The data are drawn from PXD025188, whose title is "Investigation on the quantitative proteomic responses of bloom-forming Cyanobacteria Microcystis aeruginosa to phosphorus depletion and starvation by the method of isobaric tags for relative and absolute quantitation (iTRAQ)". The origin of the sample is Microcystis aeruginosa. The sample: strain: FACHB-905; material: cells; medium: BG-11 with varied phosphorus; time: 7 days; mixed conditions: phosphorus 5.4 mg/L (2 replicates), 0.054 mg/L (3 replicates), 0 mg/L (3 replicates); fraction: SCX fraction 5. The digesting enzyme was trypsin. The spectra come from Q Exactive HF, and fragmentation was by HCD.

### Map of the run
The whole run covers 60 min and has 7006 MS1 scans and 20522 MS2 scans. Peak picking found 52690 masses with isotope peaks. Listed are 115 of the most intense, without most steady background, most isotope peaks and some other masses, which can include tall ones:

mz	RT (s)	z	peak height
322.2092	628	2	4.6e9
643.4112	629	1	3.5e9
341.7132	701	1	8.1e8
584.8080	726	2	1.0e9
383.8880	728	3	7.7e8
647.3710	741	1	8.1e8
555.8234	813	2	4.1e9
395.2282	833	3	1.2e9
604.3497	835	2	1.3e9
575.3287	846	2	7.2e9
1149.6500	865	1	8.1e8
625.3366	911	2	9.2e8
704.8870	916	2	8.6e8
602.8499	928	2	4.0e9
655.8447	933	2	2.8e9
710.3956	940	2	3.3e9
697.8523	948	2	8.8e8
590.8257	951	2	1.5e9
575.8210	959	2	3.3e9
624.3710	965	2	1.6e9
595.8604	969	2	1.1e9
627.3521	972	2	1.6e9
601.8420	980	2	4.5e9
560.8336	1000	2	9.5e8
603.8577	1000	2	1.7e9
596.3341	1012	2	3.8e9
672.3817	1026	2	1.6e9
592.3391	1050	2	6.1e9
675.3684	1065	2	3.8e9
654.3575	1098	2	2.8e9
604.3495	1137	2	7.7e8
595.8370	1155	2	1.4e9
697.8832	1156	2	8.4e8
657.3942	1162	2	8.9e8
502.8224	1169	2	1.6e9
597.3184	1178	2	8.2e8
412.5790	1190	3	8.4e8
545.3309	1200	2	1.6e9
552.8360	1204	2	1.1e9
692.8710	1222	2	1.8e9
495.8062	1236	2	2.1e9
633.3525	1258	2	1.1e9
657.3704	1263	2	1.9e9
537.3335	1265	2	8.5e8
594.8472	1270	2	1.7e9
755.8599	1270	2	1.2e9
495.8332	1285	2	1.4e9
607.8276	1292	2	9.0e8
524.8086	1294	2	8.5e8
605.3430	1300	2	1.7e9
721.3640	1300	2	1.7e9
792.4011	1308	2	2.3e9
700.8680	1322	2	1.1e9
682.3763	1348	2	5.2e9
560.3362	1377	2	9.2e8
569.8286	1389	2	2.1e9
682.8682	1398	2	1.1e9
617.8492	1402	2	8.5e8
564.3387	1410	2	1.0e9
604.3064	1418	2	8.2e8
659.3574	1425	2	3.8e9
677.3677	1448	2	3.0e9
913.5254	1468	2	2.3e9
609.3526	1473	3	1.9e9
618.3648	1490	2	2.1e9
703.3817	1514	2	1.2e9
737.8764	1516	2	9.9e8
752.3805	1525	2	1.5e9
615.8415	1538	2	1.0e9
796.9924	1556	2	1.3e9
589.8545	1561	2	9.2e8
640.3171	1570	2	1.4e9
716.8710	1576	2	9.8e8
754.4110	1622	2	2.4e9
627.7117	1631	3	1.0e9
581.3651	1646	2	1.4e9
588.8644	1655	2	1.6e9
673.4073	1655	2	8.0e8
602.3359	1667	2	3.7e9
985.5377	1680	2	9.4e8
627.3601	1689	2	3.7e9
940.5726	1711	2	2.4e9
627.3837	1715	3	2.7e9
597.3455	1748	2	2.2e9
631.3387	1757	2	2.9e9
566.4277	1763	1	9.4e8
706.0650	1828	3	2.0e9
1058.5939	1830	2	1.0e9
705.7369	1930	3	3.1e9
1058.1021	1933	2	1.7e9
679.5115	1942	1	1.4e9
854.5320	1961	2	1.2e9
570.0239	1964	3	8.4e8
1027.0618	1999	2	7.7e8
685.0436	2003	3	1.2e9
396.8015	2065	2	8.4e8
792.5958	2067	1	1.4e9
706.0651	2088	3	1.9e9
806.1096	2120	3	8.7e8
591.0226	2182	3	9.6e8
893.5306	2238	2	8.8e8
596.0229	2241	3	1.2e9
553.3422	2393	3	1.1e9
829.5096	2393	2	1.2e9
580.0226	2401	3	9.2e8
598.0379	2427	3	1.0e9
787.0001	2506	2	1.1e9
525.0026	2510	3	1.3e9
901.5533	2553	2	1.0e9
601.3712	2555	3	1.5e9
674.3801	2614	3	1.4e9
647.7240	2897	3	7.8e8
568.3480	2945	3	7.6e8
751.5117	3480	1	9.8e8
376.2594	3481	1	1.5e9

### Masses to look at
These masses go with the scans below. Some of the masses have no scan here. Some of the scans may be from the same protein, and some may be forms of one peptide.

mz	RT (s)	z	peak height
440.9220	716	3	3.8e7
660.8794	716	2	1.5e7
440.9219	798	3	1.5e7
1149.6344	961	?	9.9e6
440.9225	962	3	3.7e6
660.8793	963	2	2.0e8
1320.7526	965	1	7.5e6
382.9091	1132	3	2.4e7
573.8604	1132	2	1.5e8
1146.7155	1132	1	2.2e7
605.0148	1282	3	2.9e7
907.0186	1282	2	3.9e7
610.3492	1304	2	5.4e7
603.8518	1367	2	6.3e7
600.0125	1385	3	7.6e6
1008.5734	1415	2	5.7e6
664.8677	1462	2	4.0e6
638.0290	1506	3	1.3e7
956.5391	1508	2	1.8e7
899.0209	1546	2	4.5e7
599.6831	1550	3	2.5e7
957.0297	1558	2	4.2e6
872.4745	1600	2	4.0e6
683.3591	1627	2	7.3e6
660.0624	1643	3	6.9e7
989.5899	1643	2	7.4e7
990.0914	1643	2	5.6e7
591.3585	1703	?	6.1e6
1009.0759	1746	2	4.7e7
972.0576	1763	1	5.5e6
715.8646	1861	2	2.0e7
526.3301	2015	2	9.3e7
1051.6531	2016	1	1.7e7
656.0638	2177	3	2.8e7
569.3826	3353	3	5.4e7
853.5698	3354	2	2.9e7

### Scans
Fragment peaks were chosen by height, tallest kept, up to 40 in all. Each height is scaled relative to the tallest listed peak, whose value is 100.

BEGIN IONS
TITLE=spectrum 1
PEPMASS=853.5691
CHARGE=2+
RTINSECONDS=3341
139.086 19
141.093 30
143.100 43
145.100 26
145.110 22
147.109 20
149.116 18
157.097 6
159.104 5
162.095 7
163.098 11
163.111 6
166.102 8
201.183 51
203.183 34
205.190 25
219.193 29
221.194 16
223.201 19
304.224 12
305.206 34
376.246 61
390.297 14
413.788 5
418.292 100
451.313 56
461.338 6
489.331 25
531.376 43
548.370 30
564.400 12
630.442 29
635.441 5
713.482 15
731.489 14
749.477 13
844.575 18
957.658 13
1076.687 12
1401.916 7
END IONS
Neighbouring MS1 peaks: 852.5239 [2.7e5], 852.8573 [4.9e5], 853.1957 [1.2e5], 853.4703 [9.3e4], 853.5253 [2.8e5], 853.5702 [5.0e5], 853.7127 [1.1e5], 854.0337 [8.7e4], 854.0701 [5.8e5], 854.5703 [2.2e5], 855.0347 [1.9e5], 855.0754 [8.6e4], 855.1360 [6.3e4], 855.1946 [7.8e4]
Peptide call: [iTRAQ8plex]-ILVTLINALK[iTRAQ8plex] (99%)
From: acetyl-CoA C-acetyltransferase (phaA, B0JWU1)
Peaks accounted for: 390.297 is a1, 418.292 is b1, 451.313 is y1, 531.376 is b2, 564.400 is y2, 630.442 is b3, 713.482 is b4-H2O, 731.489 is b4, 749.477 is y4, 844.575 is b5, 957.658 is b6, 1076.687 is y7

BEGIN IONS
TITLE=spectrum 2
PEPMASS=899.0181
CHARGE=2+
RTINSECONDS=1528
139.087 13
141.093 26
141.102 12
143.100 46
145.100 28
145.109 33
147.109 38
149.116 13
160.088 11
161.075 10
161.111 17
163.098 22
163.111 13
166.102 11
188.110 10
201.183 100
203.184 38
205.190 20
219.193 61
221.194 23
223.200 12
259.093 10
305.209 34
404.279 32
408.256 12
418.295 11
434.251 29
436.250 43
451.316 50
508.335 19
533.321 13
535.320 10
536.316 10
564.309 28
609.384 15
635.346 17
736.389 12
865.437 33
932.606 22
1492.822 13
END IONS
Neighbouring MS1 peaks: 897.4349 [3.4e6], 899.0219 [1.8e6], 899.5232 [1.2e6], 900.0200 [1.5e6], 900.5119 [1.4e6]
Peptide call: [iTRAQ8plex]-MQATEPILTGK[iTRAQ8plex] (99%)
From: NAD(P)H-quinone oxidoreductase subunit K (ndhK, B0JSV5)
Peaks accounted for: 305.209 is intact tag, 408.256 is a1, 436.250 is b1, 451.316 is y1, 508.335 is y2, 536.316 is a2, 564.309 is b2, 609.384 is y3, 635.346 is b3, 736.389 is b4, 865.437 is b5, 932.606 is y6

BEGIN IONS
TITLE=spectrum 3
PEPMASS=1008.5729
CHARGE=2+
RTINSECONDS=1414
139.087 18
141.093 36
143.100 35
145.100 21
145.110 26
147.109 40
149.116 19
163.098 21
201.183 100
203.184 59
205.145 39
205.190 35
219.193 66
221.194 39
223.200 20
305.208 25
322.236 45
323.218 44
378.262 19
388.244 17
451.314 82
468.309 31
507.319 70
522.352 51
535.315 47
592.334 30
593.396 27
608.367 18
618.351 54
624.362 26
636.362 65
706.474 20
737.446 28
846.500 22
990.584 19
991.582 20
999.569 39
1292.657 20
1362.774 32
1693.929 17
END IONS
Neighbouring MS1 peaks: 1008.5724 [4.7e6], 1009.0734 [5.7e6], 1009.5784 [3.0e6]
Peptide call: [iTRAQ8plex]-TFTPLTSEELAAK[iTRAQ8plex] (90%)
From: Succinate-semialdehyde dehydrogenase [NAD(P)+] (MAE_25340, B0JI58)
Peaks accounted for: 378.262 is a1, 451.314 is y1, 522.352 is y2, 535.315 is b2-H2O, 593.396 is y3, 624.362 is y9-H2O++, 636.362 is b3-H2O, 706.474 is y4, 846.500 is b5-H2O, 999.569 is prec-H2O++, 1292.657 is b9-H2O, 1362.774 is y10

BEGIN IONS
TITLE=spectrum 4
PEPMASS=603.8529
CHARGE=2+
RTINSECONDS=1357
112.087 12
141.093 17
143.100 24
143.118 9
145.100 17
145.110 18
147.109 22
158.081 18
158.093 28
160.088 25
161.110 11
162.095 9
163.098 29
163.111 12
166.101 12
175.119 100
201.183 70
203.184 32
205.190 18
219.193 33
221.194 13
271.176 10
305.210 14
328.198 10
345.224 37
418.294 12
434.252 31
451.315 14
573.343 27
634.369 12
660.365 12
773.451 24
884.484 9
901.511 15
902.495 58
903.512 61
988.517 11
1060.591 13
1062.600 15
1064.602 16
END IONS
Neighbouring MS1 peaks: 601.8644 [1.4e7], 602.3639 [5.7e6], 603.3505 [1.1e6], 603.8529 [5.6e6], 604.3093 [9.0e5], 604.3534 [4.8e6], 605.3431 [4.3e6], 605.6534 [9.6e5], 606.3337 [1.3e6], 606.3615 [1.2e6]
Peptide call: [iTRAQ8plex]-ELSVEGIR (99%)
From: Succinate-semialdehyde dehydrogenase [NAD(P)+] (MAE_25340, B0JI58)
Peaks accounted for: 112.087 is imm(R-NH3), 158.093 is y1-NH3, 175.119 is y1, 271.176 is y2-NH3, 305.210 is intact tag, 328.198 is y3-NH3, 345.224 is y3, 434.252 is b1, 573.343 is y5, 634.369 is b3, 660.365 is y6, 773.451 is y7

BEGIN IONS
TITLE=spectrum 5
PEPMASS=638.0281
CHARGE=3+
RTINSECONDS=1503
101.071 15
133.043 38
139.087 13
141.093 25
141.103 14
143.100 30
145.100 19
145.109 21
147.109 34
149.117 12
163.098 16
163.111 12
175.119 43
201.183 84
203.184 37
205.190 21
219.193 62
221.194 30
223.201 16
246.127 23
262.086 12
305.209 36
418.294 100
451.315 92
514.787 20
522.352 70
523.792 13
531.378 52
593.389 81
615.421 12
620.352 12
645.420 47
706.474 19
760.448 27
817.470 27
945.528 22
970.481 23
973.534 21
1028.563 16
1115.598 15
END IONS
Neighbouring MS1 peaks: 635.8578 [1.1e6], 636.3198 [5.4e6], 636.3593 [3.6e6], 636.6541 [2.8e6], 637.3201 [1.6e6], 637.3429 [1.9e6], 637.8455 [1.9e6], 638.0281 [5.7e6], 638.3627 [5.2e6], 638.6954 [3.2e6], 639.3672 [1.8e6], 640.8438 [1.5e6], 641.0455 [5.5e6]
Peptide call: [iTRAQ8plex]-LLNN[Deamidated]GQTC[Carbamidomethyl]IAAK[iTRAQ8plex] (99%)
From: Succinate-semialdehyde dehydrogenase [NAD(P)+] (MAE_25340, B0JI58)
Peaks accounted for: 101.071 is imm(Q), 133.043 is imm(C(cam)), 262.086 is int(TC[Carbamidomethyl]), 305.209 is intact tag, 418.294 is b1, 451.315 is y1, 522.352 is y2, 531.378 is b2, 593.389 is y3, 645.420 is b3, 706.474 is y4, 760.448 is b4, 817.470 is b5, 945.528 is b6, 1028.563 is b7-H2O

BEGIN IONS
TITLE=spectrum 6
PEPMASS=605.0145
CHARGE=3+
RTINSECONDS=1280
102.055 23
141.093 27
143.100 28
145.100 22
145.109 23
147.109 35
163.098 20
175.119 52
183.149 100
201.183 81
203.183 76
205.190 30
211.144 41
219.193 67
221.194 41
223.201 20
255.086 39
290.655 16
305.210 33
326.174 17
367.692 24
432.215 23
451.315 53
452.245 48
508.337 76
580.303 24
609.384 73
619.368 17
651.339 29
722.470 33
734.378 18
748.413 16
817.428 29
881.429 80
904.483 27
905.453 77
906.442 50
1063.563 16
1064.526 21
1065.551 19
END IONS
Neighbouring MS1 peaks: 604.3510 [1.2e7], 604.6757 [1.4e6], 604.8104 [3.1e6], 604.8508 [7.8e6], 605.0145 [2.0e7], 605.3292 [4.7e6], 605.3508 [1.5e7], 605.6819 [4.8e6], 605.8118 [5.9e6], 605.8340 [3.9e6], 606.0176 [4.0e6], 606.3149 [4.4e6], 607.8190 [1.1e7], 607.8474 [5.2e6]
Compared with scan 2, this peptide measures about 16.00 Da heavier. Recurring here: scan 2's y1, y2 and y3. Moved by the same mass: scan 2's b1 to 452.245, b2 to 580.303, b3 to 651.339, b5 to 881.429.
Peptide call: [iTRAQ8plex]-M[Oxidation]QATEPILTGK[iTRAQ8plex] (99%)
From: NAD(P)H-quinone oxidoreductase subunit K (ndhK, B0JSV5)
Peaks accounted for: 102.055 is imm(E), 305.210 is intact tag, 451.315 is y1, 452.245 is b1, 508.337 is y2, 580.303 is b2, 609.384 is y3, 651.339 is b3, 722.470 is y4, 734.378 is b4-H2O, 817.428 is b5-CH4SO, 881.429 is b5

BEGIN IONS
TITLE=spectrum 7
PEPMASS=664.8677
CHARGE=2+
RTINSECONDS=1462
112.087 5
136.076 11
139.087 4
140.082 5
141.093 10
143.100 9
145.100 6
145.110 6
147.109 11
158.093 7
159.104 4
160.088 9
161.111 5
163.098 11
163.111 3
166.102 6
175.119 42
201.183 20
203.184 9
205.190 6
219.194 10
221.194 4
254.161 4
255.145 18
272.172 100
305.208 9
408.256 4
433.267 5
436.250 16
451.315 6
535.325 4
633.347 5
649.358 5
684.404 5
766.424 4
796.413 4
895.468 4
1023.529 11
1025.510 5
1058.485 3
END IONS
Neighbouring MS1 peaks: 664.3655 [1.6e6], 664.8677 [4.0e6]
Peptide call: [iTRAQ8plex]-QEAYFIPR at M+1 (99%)
From: Probable oxidoreductase (MAE_08790, B0JQP2)
Peaks accounted for: 112.087 is imm(R-NH3), 136.076 is imm(Y), 158.093 is y1-NH3, 175.119 is y1, 254.161 is y2-H2O, 255.145 is y2-NH3, 272.172 is y2, 433.267 is b1, 633.347 is b3, 766.424 is y6, 796.413 is b4, 895.468 is y7

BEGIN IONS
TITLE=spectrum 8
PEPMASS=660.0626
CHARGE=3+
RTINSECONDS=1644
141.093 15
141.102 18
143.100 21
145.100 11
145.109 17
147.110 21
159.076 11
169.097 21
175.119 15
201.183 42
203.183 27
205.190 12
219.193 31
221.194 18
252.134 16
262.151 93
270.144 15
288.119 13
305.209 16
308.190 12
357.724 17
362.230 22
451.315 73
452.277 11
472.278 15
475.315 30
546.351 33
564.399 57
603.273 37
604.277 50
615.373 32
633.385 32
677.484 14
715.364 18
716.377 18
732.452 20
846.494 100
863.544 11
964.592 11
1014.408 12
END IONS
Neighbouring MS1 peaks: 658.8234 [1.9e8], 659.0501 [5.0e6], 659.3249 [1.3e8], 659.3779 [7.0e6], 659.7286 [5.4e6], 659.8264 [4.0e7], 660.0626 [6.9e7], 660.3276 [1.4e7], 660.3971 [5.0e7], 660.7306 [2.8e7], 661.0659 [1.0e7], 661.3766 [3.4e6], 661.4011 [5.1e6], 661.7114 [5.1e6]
Peptide call: [iTRAQ8plex]-GIASVNPATGEILK[iTRAQ8plex] (99%)
From: Succinate-semialdehyde dehydrogenase [NAD(P)+] (MAE_25340, B0JI58)
Peaks accounted for: 141.102 is int(PA-CO), 159.076 is int(AS), 169.097 is int(PA), 252.134 is int(PAT-H2O), 270.144 is int(PAT), 288.119 is int(TGE), 305.209 is intact tag, 362.230 is b1, 451.315 is y1, 475.315 is b2, 546.351 is b3, 564.399 is y2, 615.373 is b4-H2O, 633.385 is b4, 677.484 is y3, 732.452 is b5, 846.494 is b6, 863.544 is y5, 964.592 is y6

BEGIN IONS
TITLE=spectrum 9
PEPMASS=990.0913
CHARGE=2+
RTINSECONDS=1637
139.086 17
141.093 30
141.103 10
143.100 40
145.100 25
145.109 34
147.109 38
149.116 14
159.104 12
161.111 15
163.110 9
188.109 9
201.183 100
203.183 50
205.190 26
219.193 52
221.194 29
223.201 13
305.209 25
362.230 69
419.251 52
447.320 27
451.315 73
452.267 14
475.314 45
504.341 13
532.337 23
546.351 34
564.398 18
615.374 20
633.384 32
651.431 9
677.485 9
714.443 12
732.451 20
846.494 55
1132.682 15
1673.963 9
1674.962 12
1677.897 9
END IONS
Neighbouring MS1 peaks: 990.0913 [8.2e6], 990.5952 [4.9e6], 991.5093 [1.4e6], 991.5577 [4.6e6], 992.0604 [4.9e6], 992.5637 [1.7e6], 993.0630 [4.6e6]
Peptide call: [iTRAQ8plex]-GIASVNPATGEILK[iTRAQ8plex] at M+1 (99%)
From: Succinate-semialdehyde dehydrogenase [NAD(P)+] (MAE_25340, B0JI58)
Peaks accounted for: 305.209 is intact tag, 362.230 is b1, 447.320 is a2, 451.315 is y1, 475.314 is b2, 546.351 is b3, 564.398 is y2, 615.374 is b4-H2O, 633.384 is b4, 677.485 is y3, 714.443 is b5-H2O, 732.451 is b5, 846.494 is b6, 1132.682 is y8

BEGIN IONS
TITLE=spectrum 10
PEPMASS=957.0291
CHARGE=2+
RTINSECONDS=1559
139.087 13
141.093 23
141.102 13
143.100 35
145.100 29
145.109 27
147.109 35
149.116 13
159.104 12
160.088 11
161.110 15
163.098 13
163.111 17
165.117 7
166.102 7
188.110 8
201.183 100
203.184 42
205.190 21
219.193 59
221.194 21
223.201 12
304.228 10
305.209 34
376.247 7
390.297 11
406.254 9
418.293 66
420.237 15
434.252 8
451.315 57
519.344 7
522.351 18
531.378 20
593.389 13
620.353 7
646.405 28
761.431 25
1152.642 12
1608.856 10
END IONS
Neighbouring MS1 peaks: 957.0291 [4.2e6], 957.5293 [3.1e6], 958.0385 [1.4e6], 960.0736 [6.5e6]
Relative to scan 5, this peptide measures about 0.98 Da heavier. The peaks in common include scan 5's b1, b2, y1, y2 and y3. Moved by the same mass: scan 5's b3 to 646.405, b4 to 761.431.
Peptide call: [iTRAQ8plex]-LLN[Deamidated]N[Deamidated]GQTC[Carbamidomethyl]IAAK[iTRAQ8plex] (99%)
From: Succinate-semialdehyde dehydrogenase [NAD(P)+] (MAE_25340, B0JI58)
Peaks accounted for: 305.209 is intact tag, 390.297 is a1, 418.293 is b1, 451.315 is y1, 522.351 is y2, 531.378 is b2, 593.389 is y3, 646.405 is b3, 761.431 is b4

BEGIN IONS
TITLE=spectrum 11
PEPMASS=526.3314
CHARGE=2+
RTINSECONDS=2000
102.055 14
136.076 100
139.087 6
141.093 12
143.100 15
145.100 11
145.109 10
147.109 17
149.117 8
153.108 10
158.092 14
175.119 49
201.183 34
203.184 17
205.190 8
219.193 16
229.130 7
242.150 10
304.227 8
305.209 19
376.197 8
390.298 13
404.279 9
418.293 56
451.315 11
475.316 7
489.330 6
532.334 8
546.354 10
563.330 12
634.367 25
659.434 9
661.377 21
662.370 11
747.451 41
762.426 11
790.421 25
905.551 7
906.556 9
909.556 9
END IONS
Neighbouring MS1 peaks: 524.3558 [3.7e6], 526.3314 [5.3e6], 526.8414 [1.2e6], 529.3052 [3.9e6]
Peptide call: [iTRAQ8plex]-IAGLFAR (99%)
From: Acetolactate synthase small subunit (ilvN, B0JVP1)
Peaks accounted for: 158.092 is y1-NH3, 175.119 is y1, 229.130 is y2-NH3, 242.150 is int(AGL), 376.197 is y3-NH3, 390.298 is a1, 418.293 is b1, 489.330 is b2, 546.354 is b3, 563.330 is y5, 634.367 is y6, 659.434 is b4

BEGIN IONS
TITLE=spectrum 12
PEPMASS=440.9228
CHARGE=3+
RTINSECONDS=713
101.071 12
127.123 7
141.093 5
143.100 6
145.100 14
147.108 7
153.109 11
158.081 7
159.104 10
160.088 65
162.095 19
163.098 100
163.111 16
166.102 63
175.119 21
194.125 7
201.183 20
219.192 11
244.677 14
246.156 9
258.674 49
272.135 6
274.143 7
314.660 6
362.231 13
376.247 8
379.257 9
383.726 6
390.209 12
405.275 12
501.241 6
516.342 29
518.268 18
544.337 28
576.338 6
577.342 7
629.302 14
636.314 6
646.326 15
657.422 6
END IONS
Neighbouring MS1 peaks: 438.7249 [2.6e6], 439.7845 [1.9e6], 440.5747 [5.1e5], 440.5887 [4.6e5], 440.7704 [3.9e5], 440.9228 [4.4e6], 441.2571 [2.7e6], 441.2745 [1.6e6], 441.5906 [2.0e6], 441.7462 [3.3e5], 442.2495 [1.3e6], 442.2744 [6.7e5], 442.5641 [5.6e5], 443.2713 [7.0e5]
Peptide call: [iTRAQ8plex]-GTVLQQTNR (99%)
From: NAD(P)H-quinone oxidoreductase subunit K (ndhK, B0JSV5)
Peaks accounted for: 101.071 is imm(Q), 175.119 is y1, 272.135 is y2-NH3, 314.660 is y5-H2O++, 362.231 is b1, 390.209 is y3, 501.241 is y4-NH3, 518.268 is y4, 544.337 is b3-H2O, 629.302 is y5-NH3, 646.326 is y5, 657.422 is b4-H2O

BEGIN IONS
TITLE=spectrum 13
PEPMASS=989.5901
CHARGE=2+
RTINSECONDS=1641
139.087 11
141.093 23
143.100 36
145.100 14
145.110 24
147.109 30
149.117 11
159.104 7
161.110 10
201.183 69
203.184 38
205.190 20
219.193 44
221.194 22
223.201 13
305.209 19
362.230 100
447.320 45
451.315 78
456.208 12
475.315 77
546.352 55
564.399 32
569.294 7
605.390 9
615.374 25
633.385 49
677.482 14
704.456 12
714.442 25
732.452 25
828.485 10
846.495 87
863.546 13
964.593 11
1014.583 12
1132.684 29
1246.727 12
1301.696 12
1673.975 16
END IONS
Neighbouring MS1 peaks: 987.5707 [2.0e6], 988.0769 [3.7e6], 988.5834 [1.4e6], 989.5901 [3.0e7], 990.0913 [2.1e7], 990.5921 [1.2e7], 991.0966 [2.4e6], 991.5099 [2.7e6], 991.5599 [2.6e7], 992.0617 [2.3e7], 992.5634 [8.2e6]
The same neutral mass as scan 8, in a different charge state and at about the same time. Recurring here: that scan's b4, b5, b6, y1, y2, y3, y5 and y6.
Peptide call: [iTRAQ8plex]-GIASVNPATGEILK[iTRAQ8plex] (99%)
From: Succinate-semialdehyde dehydrogenase [NAD(P)+] (MAE_25340, B0JI58)
Peaks accounted for: 305.209 is intact tag, 362.230 is b1, 447.320 is a2, 451.315 is y1, 456.208 is int(PATGE), 475.315 is b2, 546.352 is b3, 564.399 is y2, 569.294 is int(PATGEI), 605.390 is a4, 615.374 is b4-H2O, 633.385 is b4, 677.482 is y3, 704.456 is a5, 714.442 is b5-H2O, 732.452 is b5, 828.485 is b6-H2O, 846.495 is b6, 863.546 is y5, 964.593 is y6, 1014.583 is b8, 1132.684 is y8, 1246.727 is y9, 1301.696 is b11

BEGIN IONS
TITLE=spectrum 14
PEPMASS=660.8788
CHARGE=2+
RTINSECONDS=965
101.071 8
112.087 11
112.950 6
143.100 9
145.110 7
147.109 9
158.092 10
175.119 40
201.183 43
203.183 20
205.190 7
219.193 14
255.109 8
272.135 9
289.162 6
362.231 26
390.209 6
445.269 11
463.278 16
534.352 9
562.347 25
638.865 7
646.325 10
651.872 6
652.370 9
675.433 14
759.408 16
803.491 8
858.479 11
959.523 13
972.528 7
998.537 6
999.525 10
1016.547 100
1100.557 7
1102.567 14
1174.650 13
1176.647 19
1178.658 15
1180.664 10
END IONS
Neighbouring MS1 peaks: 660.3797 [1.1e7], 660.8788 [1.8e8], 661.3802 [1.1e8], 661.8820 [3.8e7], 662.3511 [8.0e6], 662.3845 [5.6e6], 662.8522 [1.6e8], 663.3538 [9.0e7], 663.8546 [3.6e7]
Same neutral mass as scan 12, at another charge, but 4 min later. Recurring here: scan 12's b1, y1, y3 and y5.
Peptide call: [iTRAQ8plex]-GTVLQQTNR (99%)
From: NAD(P)H-quinone oxidoreductase subunit K (ndhK, B0JSV5)
Peaks accounted for: 101.071 is imm(Q), 112.087 is imm(R-NH3), 158.092 is y1-NH3, 175.119 is y1, 272.135 is y2-NH3, 289.162 is y2, 362.231 is b1, 390.209 is y3, 445.269 is b2-H2O, 463.278 is b2, 534.352 is a3, 562.347 is b3, 646.325 is y5, 651.872 is prec-H2O++, 652.370 is prec-NH3++, 675.433 is b4, 759.408 is y6, 803.491 is b5, 858.479 is y7, 959.523 is y8

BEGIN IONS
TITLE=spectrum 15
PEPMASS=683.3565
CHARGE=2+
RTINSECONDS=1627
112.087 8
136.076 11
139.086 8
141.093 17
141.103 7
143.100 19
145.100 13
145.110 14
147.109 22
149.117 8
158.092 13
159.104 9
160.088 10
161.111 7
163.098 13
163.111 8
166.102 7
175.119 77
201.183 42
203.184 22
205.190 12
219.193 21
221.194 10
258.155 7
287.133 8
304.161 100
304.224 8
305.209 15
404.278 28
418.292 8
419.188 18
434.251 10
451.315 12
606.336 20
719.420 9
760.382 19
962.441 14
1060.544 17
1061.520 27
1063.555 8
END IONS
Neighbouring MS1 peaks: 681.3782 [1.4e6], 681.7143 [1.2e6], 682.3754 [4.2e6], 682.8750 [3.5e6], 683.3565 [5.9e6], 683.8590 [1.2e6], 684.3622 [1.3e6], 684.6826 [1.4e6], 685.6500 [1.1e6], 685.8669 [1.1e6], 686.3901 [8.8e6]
Peptide call: [iTRAQ8plex]-VSDLIN[Deamidated]DER (98%)
From: Succinate-semialdehyde dehydrogenase [NAD(P)+] (MAE_25340, B0JI58)
Peaks accounted for: 112.087 is imm(R-NH3), 158.092 is y1-NH3, 175.119 is y1, 287.133 is y2-NH3, 304.161 is y2, 305.209 is intact tag, 404.278 is b1, 419.188 is y3, 606.336 is b3, 719.420 is b4, 760.382 is y6, 962.441 is y8

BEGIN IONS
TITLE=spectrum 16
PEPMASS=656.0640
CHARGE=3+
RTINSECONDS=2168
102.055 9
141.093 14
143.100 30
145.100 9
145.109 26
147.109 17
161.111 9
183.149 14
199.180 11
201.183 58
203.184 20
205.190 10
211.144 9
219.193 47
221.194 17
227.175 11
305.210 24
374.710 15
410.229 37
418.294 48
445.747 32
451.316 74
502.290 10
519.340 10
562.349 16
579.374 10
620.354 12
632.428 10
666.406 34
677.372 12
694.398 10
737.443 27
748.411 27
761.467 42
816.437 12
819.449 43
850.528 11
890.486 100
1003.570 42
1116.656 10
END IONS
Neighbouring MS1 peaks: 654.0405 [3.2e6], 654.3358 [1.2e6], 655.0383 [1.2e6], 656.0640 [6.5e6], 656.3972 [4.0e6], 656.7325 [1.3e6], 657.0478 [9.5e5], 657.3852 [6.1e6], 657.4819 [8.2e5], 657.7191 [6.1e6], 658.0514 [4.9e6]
Peptide call: [iTRAQ8plex]-ISDGAAAILLASQK[iTRAQ8plex] (99%)
From: acetyl-CoA C-acetyltransferase (phaA, B0JWU1)
Peaks accounted for: 199.180 is int(IL-CO), 227.175 is int(IL), 305.210 is intact tag, 418.294 is b1, 451.316 is y1, 562.349 is y2-NH3, 579.374 is y2, 620.354 is b3, 666.406 is y3, 677.372 is b4, 737.443 is y4, 748.411 is b5, 819.449 is b6, 850.528 is y5, 890.486 is b7, 1003.570 is b8, 1116.656 is b9

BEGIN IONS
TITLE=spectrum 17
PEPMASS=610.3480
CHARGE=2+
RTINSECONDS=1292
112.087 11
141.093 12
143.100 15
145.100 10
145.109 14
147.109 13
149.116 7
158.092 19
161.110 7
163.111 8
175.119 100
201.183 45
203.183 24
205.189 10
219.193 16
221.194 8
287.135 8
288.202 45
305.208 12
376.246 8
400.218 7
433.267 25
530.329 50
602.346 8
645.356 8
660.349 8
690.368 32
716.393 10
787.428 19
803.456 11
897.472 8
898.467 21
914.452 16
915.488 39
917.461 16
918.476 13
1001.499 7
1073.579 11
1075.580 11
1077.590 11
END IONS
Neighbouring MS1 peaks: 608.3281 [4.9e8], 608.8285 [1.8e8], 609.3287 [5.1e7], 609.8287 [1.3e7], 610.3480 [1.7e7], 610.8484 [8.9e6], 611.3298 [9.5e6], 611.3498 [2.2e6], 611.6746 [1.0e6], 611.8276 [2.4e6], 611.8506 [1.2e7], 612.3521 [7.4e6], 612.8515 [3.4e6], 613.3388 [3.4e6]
Peptide call: [iTRAQ8plex]-QAADILER (99%)
From: Succinate-semialdehyde dehydrogenase [NAD(P)+] (MAE_25340, B0JI58)
Peaks accounted for: 112.087 is imm(R-NH3), 158.092 is y1-NH3, 175.119 is y1, 287.135 is y2-NH3, 400.218 is y3-NH3, 433.267 is b1, 530.329 is y4, 645.356 is y5, 690.368 is b4, 716.393 is y6, 787.428 is y7, 803.456 is b5

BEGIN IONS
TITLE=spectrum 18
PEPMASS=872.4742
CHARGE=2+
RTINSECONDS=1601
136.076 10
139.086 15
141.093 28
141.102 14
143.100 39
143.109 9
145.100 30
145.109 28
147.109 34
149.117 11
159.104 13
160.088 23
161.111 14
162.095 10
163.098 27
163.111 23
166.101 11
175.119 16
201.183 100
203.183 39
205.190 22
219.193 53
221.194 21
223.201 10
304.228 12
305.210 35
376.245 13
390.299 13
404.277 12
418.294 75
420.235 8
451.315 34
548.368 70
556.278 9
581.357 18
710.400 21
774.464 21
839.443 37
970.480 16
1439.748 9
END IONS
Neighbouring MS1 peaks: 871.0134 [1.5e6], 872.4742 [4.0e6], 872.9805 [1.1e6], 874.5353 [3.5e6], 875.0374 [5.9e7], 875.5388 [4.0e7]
Peptide call: [iTRAQ8plex]-LYEEMPEPK[iTRAQ8plex] (99%)
From: NAD(P)H-quinone oxidoreductase subunit K (ndhK, B0JSV5)
Peaks accounted for: 136.076 is imm(Y), 305.210 is intact tag, 390.299 is a1, 418.294 is b1, 451.315 is y1, 548.368 is y2, 581.357 is b2, 710.400 is b3, 774.464 is y4, 839.443 is b4, 970.480 is b5

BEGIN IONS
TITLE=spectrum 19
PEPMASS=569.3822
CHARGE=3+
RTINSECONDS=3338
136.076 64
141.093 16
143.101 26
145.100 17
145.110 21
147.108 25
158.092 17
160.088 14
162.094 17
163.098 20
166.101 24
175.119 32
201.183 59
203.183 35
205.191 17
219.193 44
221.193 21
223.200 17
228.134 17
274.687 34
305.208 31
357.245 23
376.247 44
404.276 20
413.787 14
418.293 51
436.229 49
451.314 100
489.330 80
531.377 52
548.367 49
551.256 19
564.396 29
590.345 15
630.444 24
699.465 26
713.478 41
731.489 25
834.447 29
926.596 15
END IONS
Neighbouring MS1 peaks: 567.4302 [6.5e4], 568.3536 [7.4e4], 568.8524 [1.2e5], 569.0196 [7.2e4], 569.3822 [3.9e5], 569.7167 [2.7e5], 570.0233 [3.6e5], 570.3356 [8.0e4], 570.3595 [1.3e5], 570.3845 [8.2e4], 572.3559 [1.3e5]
Same neutral mass as scan 1, in a different charge state and at about the same time. The peaks in common include scan 1's b1, b2, b3, b4, y1 and y2.
Peptide call: [iTRAQ8plex]-ILVTLINALK[iTRAQ8plex] (99%)
From: acetyl-CoA C-acetyltransferase (phaA, B0JWU1)
Peaks accounted for: 305.208 is intact tag, 418.293 is b1, 451.314 is y1, 531.377 is b2, 564.396 is y2, 630.444 is b3, 713.478 is b4-H2O, 731.489 is b4

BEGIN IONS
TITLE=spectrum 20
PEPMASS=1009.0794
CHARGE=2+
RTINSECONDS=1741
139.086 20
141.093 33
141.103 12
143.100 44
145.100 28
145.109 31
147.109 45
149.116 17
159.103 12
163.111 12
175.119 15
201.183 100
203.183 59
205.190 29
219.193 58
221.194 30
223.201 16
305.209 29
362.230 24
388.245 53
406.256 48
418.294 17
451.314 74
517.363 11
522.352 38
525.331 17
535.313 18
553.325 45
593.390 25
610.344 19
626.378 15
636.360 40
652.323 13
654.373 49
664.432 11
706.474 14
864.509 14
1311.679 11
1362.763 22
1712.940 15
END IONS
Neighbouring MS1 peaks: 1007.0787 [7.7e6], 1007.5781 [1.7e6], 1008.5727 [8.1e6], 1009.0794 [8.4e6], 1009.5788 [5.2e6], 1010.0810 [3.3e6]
Peptide call: [iTRAQ8plex]-TFTPLTSEELAAK[iTRAQ8plex] at M+1 (99%)
From: Succinate-semialdehyde dehydrogenase [NAD(P)+] (MAE_25340, B0JI58)
Peaks accounted for: 305.209 is intact tag, 406.256 is b1, 451.314 is y1, 522.352 is y2, 525.331 is a2, 535.313 is b2-H2O, 553.325 is b2, 593.390 is y3, 626.378 is a3, 636.360 is b3-H2O, 654.373 is b3, 706.474 is y4, 864.509 is b5, 1362.763 is y10

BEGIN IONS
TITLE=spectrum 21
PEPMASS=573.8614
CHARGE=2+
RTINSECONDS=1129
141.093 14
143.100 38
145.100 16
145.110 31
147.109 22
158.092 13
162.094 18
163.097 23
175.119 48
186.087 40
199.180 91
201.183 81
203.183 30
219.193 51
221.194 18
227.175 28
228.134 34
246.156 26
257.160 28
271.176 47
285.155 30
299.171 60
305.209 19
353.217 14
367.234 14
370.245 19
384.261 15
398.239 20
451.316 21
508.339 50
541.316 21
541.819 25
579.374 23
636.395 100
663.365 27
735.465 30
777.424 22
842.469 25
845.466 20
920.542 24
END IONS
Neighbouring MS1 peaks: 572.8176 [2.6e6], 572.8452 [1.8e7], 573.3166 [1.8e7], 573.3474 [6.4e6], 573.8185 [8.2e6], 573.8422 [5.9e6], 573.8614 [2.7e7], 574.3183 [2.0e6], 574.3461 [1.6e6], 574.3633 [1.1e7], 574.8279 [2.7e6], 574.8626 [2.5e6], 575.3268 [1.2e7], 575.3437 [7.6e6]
Peptide call: ILGGAVGAGK[iTRAQ8plex] (99%)
From: acetyl-CoA C-acetyltransferase (phaA, B0JWU1)
Peaks accounted for: 186.087 is int(GGA), 199.180 is a2, 227.175 is b2, 228.134 is int(LGG), 285.155 is int(GGAV), 299.171 is int(LGGA), 305.209 is intact tag, 451.316 is y1, 508.339 is y2, 579.374 is y3, 636.395 is y4, 735.465 is y5, 920.542 is y8

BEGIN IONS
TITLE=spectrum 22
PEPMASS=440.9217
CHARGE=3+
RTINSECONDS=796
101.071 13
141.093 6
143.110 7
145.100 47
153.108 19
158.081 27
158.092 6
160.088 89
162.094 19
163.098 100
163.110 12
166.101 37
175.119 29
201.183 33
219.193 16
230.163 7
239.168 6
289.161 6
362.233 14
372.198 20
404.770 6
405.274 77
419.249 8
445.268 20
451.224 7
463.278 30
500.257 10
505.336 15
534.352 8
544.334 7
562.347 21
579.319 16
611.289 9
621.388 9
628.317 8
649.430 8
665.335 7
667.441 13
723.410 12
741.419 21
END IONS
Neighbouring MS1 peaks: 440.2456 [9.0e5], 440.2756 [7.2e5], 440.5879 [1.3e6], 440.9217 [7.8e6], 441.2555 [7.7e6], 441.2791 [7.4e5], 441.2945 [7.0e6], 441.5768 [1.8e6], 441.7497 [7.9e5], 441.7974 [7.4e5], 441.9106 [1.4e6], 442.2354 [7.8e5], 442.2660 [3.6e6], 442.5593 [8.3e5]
Same neutral mass as scan 14, in a different charge state, but 3 min earlier. Recurring here: scan 14's b1, b2, b3, y1 and y2.
Peptide call: [iTRAQ8plex]-GTVLQQTNR (99%)
From: NAD(P)H-quinone oxidoreductase subunit K (ndhK, B0JSV5)
Peaks accounted for: 101.071 is imm(Q), 158.092 is y1-NH3, 175.119 is y1, 289.161 is y2, 362.233 is b1, 372.198 is y3-H2O, 445.268 is b2-H2O, 463.278 is b2, 500.257 is y4-H2O, 534.352 is a3, 544.334 is b3-H2O, 562.347 is b3, 628.317 is y5-H2O

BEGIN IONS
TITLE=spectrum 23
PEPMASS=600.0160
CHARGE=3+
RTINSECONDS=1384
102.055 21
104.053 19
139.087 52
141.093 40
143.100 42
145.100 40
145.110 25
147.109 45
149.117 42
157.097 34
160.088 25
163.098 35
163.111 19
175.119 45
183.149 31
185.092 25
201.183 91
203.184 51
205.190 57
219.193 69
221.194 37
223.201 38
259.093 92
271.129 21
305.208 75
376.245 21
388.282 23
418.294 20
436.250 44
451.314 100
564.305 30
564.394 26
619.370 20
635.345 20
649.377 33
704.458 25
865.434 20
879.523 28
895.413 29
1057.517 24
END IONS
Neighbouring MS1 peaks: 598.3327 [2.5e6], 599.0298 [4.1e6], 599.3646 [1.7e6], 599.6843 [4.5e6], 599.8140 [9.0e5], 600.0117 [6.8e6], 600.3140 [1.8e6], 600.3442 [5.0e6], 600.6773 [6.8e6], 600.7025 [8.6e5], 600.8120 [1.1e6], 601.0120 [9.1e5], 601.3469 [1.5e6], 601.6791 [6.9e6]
Peptide call: [iTRAQ8plex]-MQATEPILTGK[iTRAQ8plex] at M+1 (98%)
From: NAD(P)H-quinone oxidoreductase subunit K (ndhK, B0JSV5)
Peaks accounted for: 102.055 is imm(E), 104.053 is imm(M), 305.208 is intact tag, 436.250 is b1, 451.314 is y1, 564.305 is b2, 635.345 is b3, 704.458 is y4-H2O, 865.434 is b5

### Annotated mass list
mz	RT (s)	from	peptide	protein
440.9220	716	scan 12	[iTRAQ8plex]-GTVLQQTNR	ndhK
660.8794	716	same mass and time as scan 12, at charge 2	[iTRAQ8plex]-GTVLQQTNR	ndhK
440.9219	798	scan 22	[iTRAQ8plex]-GTVLQQTNR	ndhK
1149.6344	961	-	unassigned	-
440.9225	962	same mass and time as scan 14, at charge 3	[iTRAQ8plex]-GTVLQQTNR	ndhK
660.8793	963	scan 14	[iTRAQ8plex]-GTVLQQTNR	ndhK
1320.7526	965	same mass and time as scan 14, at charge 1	[iTRAQ8plex]-GTVLQQTNR	ndhK
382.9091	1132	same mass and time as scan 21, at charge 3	ILGGAVGAGK[iTRAQ8plex]	phaA
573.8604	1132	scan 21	ILGGAVGAGK[iTRAQ8plex]	phaA
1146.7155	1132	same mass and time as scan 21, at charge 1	ILGGAVGAGK[iTRAQ8plex]	phaA
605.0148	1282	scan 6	[iTRAQ8plex]-M[Oxidation]QATEPILTGK[iTRAQ8plex]	ndhK
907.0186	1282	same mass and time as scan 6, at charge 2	[iTRAQ8plex]-M[Oxidation]QATEPILTGK[iTRAQ8plex]	ndhK
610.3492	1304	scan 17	[iTRAQ8plex]-QAADILER	Succinate-semialdehyde dehydrogenase [NAD(P)+] (B0JI58)
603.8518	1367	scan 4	[iTRAQ8plex]-ELSVEGIR	Succinate-semialdehyde dehydrogenase [NAD(P)+] (B0JI58)
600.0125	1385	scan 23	[iTRAQ8plex]-MQATEPILTGK[iTRAQ8plex] at M+1	ndhK
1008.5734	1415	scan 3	[iTRAQ8plex]-TFTPLTSEELAAK[iTRAQ8plex]	Succinate-semialdehyde dehydrogenase [NAD(P)+] (B0JI58)
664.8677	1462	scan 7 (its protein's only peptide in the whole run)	[iTRAQ8plex]-QEAYFIPR at M+1	Probable oxidoreductase (B0JQP2) (rests on one peptide)
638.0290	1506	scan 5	[iTRAQ8plex]-LLNN[Deamidated]GQTC[Carbamidomethyl]IAAK[iTRAQ8plex]	Succinate-semialdehyde dehydrogenase [NAD(P)+] (B0JI58)
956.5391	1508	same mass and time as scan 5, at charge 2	[iTRAQ8plex]-LLNN[Deamidated]GQTC[Carbamidomethyl]IAAK[iTRAQ8plex]	Succinate-semialdehyde dehydrogenase [NAD(P)+] (B0JI58)
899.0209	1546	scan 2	[iTRAQ8plex]-MQATEPILTGK[iTRAQ8plex]	ndhK
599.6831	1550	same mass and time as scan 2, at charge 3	[iTRAQ8plex]-MQATEPILTGK[iTRAQ8plex]	ndhK
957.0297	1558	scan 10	[iTRAQ8plex]-LLN[Deamidated]N[Deamidated]GQTC[Carbamidomethyl]IAAK[iTRAQ8plex]	Succinate-semialdehyde dehydrogenase [NAD(P)+] (B0JI58)
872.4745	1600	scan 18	[iTRAQ8plex]-LYEEMPEPK[iTRAQ8plex]	ndhK
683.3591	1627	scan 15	[iTRAQ8plex]-VSDLIN[Deamidated]DER	Succinate-semialdehyde dehydrogenase [NAD(P)+] (B0JI58)
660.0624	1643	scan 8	[iTRAQ8plex]-GIASVNPATGEILK[iTRAQ8plex]	Succinate-semialdehyde dehydrogenase [NAD(P)+] (B0JI58)
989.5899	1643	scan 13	[iTRAQ8plex]-GIASVNPATGEILK[iTRAQ8plex]	Succinate-semialdehyde dehydrogenase [NAD(P)+] (B0JI58)
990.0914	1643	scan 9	[iTRAQ8plex]-GIASVNPATGEILK[iTRAQ8plex] at M+1	Succinate-semialdehyde dehydrogenase [NAD(P)+] (B0JI58)
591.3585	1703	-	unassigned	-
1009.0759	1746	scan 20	[iTRAQ8plex]-TFTPLTSEELAAK[iTRAQ8plex] at M+1	Succinate-semialdehyde dehydrogenase [NAD(P)+] (B0JI58)
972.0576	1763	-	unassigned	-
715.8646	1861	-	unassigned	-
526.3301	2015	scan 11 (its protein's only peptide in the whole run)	[iTRAQ8plex]-IAGLFAR	ilvN (rests on one peptide)
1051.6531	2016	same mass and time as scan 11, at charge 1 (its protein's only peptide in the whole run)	[iTRAQ8plex]-IAGLFAR	ilvN (rests on one peptide)
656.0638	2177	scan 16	[iTRAQ8plex]-ISDGAAAILLASQK[iTRAQ8plex]	phaA
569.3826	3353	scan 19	[iTRAQ8plex]-ILVTLINALK[iTRAQ8plex]	phaA
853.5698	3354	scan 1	[iTRAQ8plex]-ILVTLINALK[iTRAQ8plex]	phaA

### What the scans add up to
- Scans 1, 16, 19 and 21: 3 peptides of acetyl-CoA C-acetyltransferase (phaA, B0JWU1). These scans cover residues 277-290, 303-312 and 385-394 of its 420 residues.
- Scans 2, 6, 12, 14, 18, 22 and 23: 3 peptides of NAD(P)H-quinone oxidoreductase subunit K (ndhK, B0JSV5). These scans cover residues 112-120, 186-194 and 202-212 of its 247 residues.
- Scans 3, 4, 5, 8, 9, 10, 13, 15, 17 and 20: 6 peptides of Succinate-semialdehyde dehydrogenase [NAD(P)+] (MAE_25340, B0JI58). These scans cover residues 2-28, 53-60, 190-198, 255-266 and 436-443 of its 454 residues.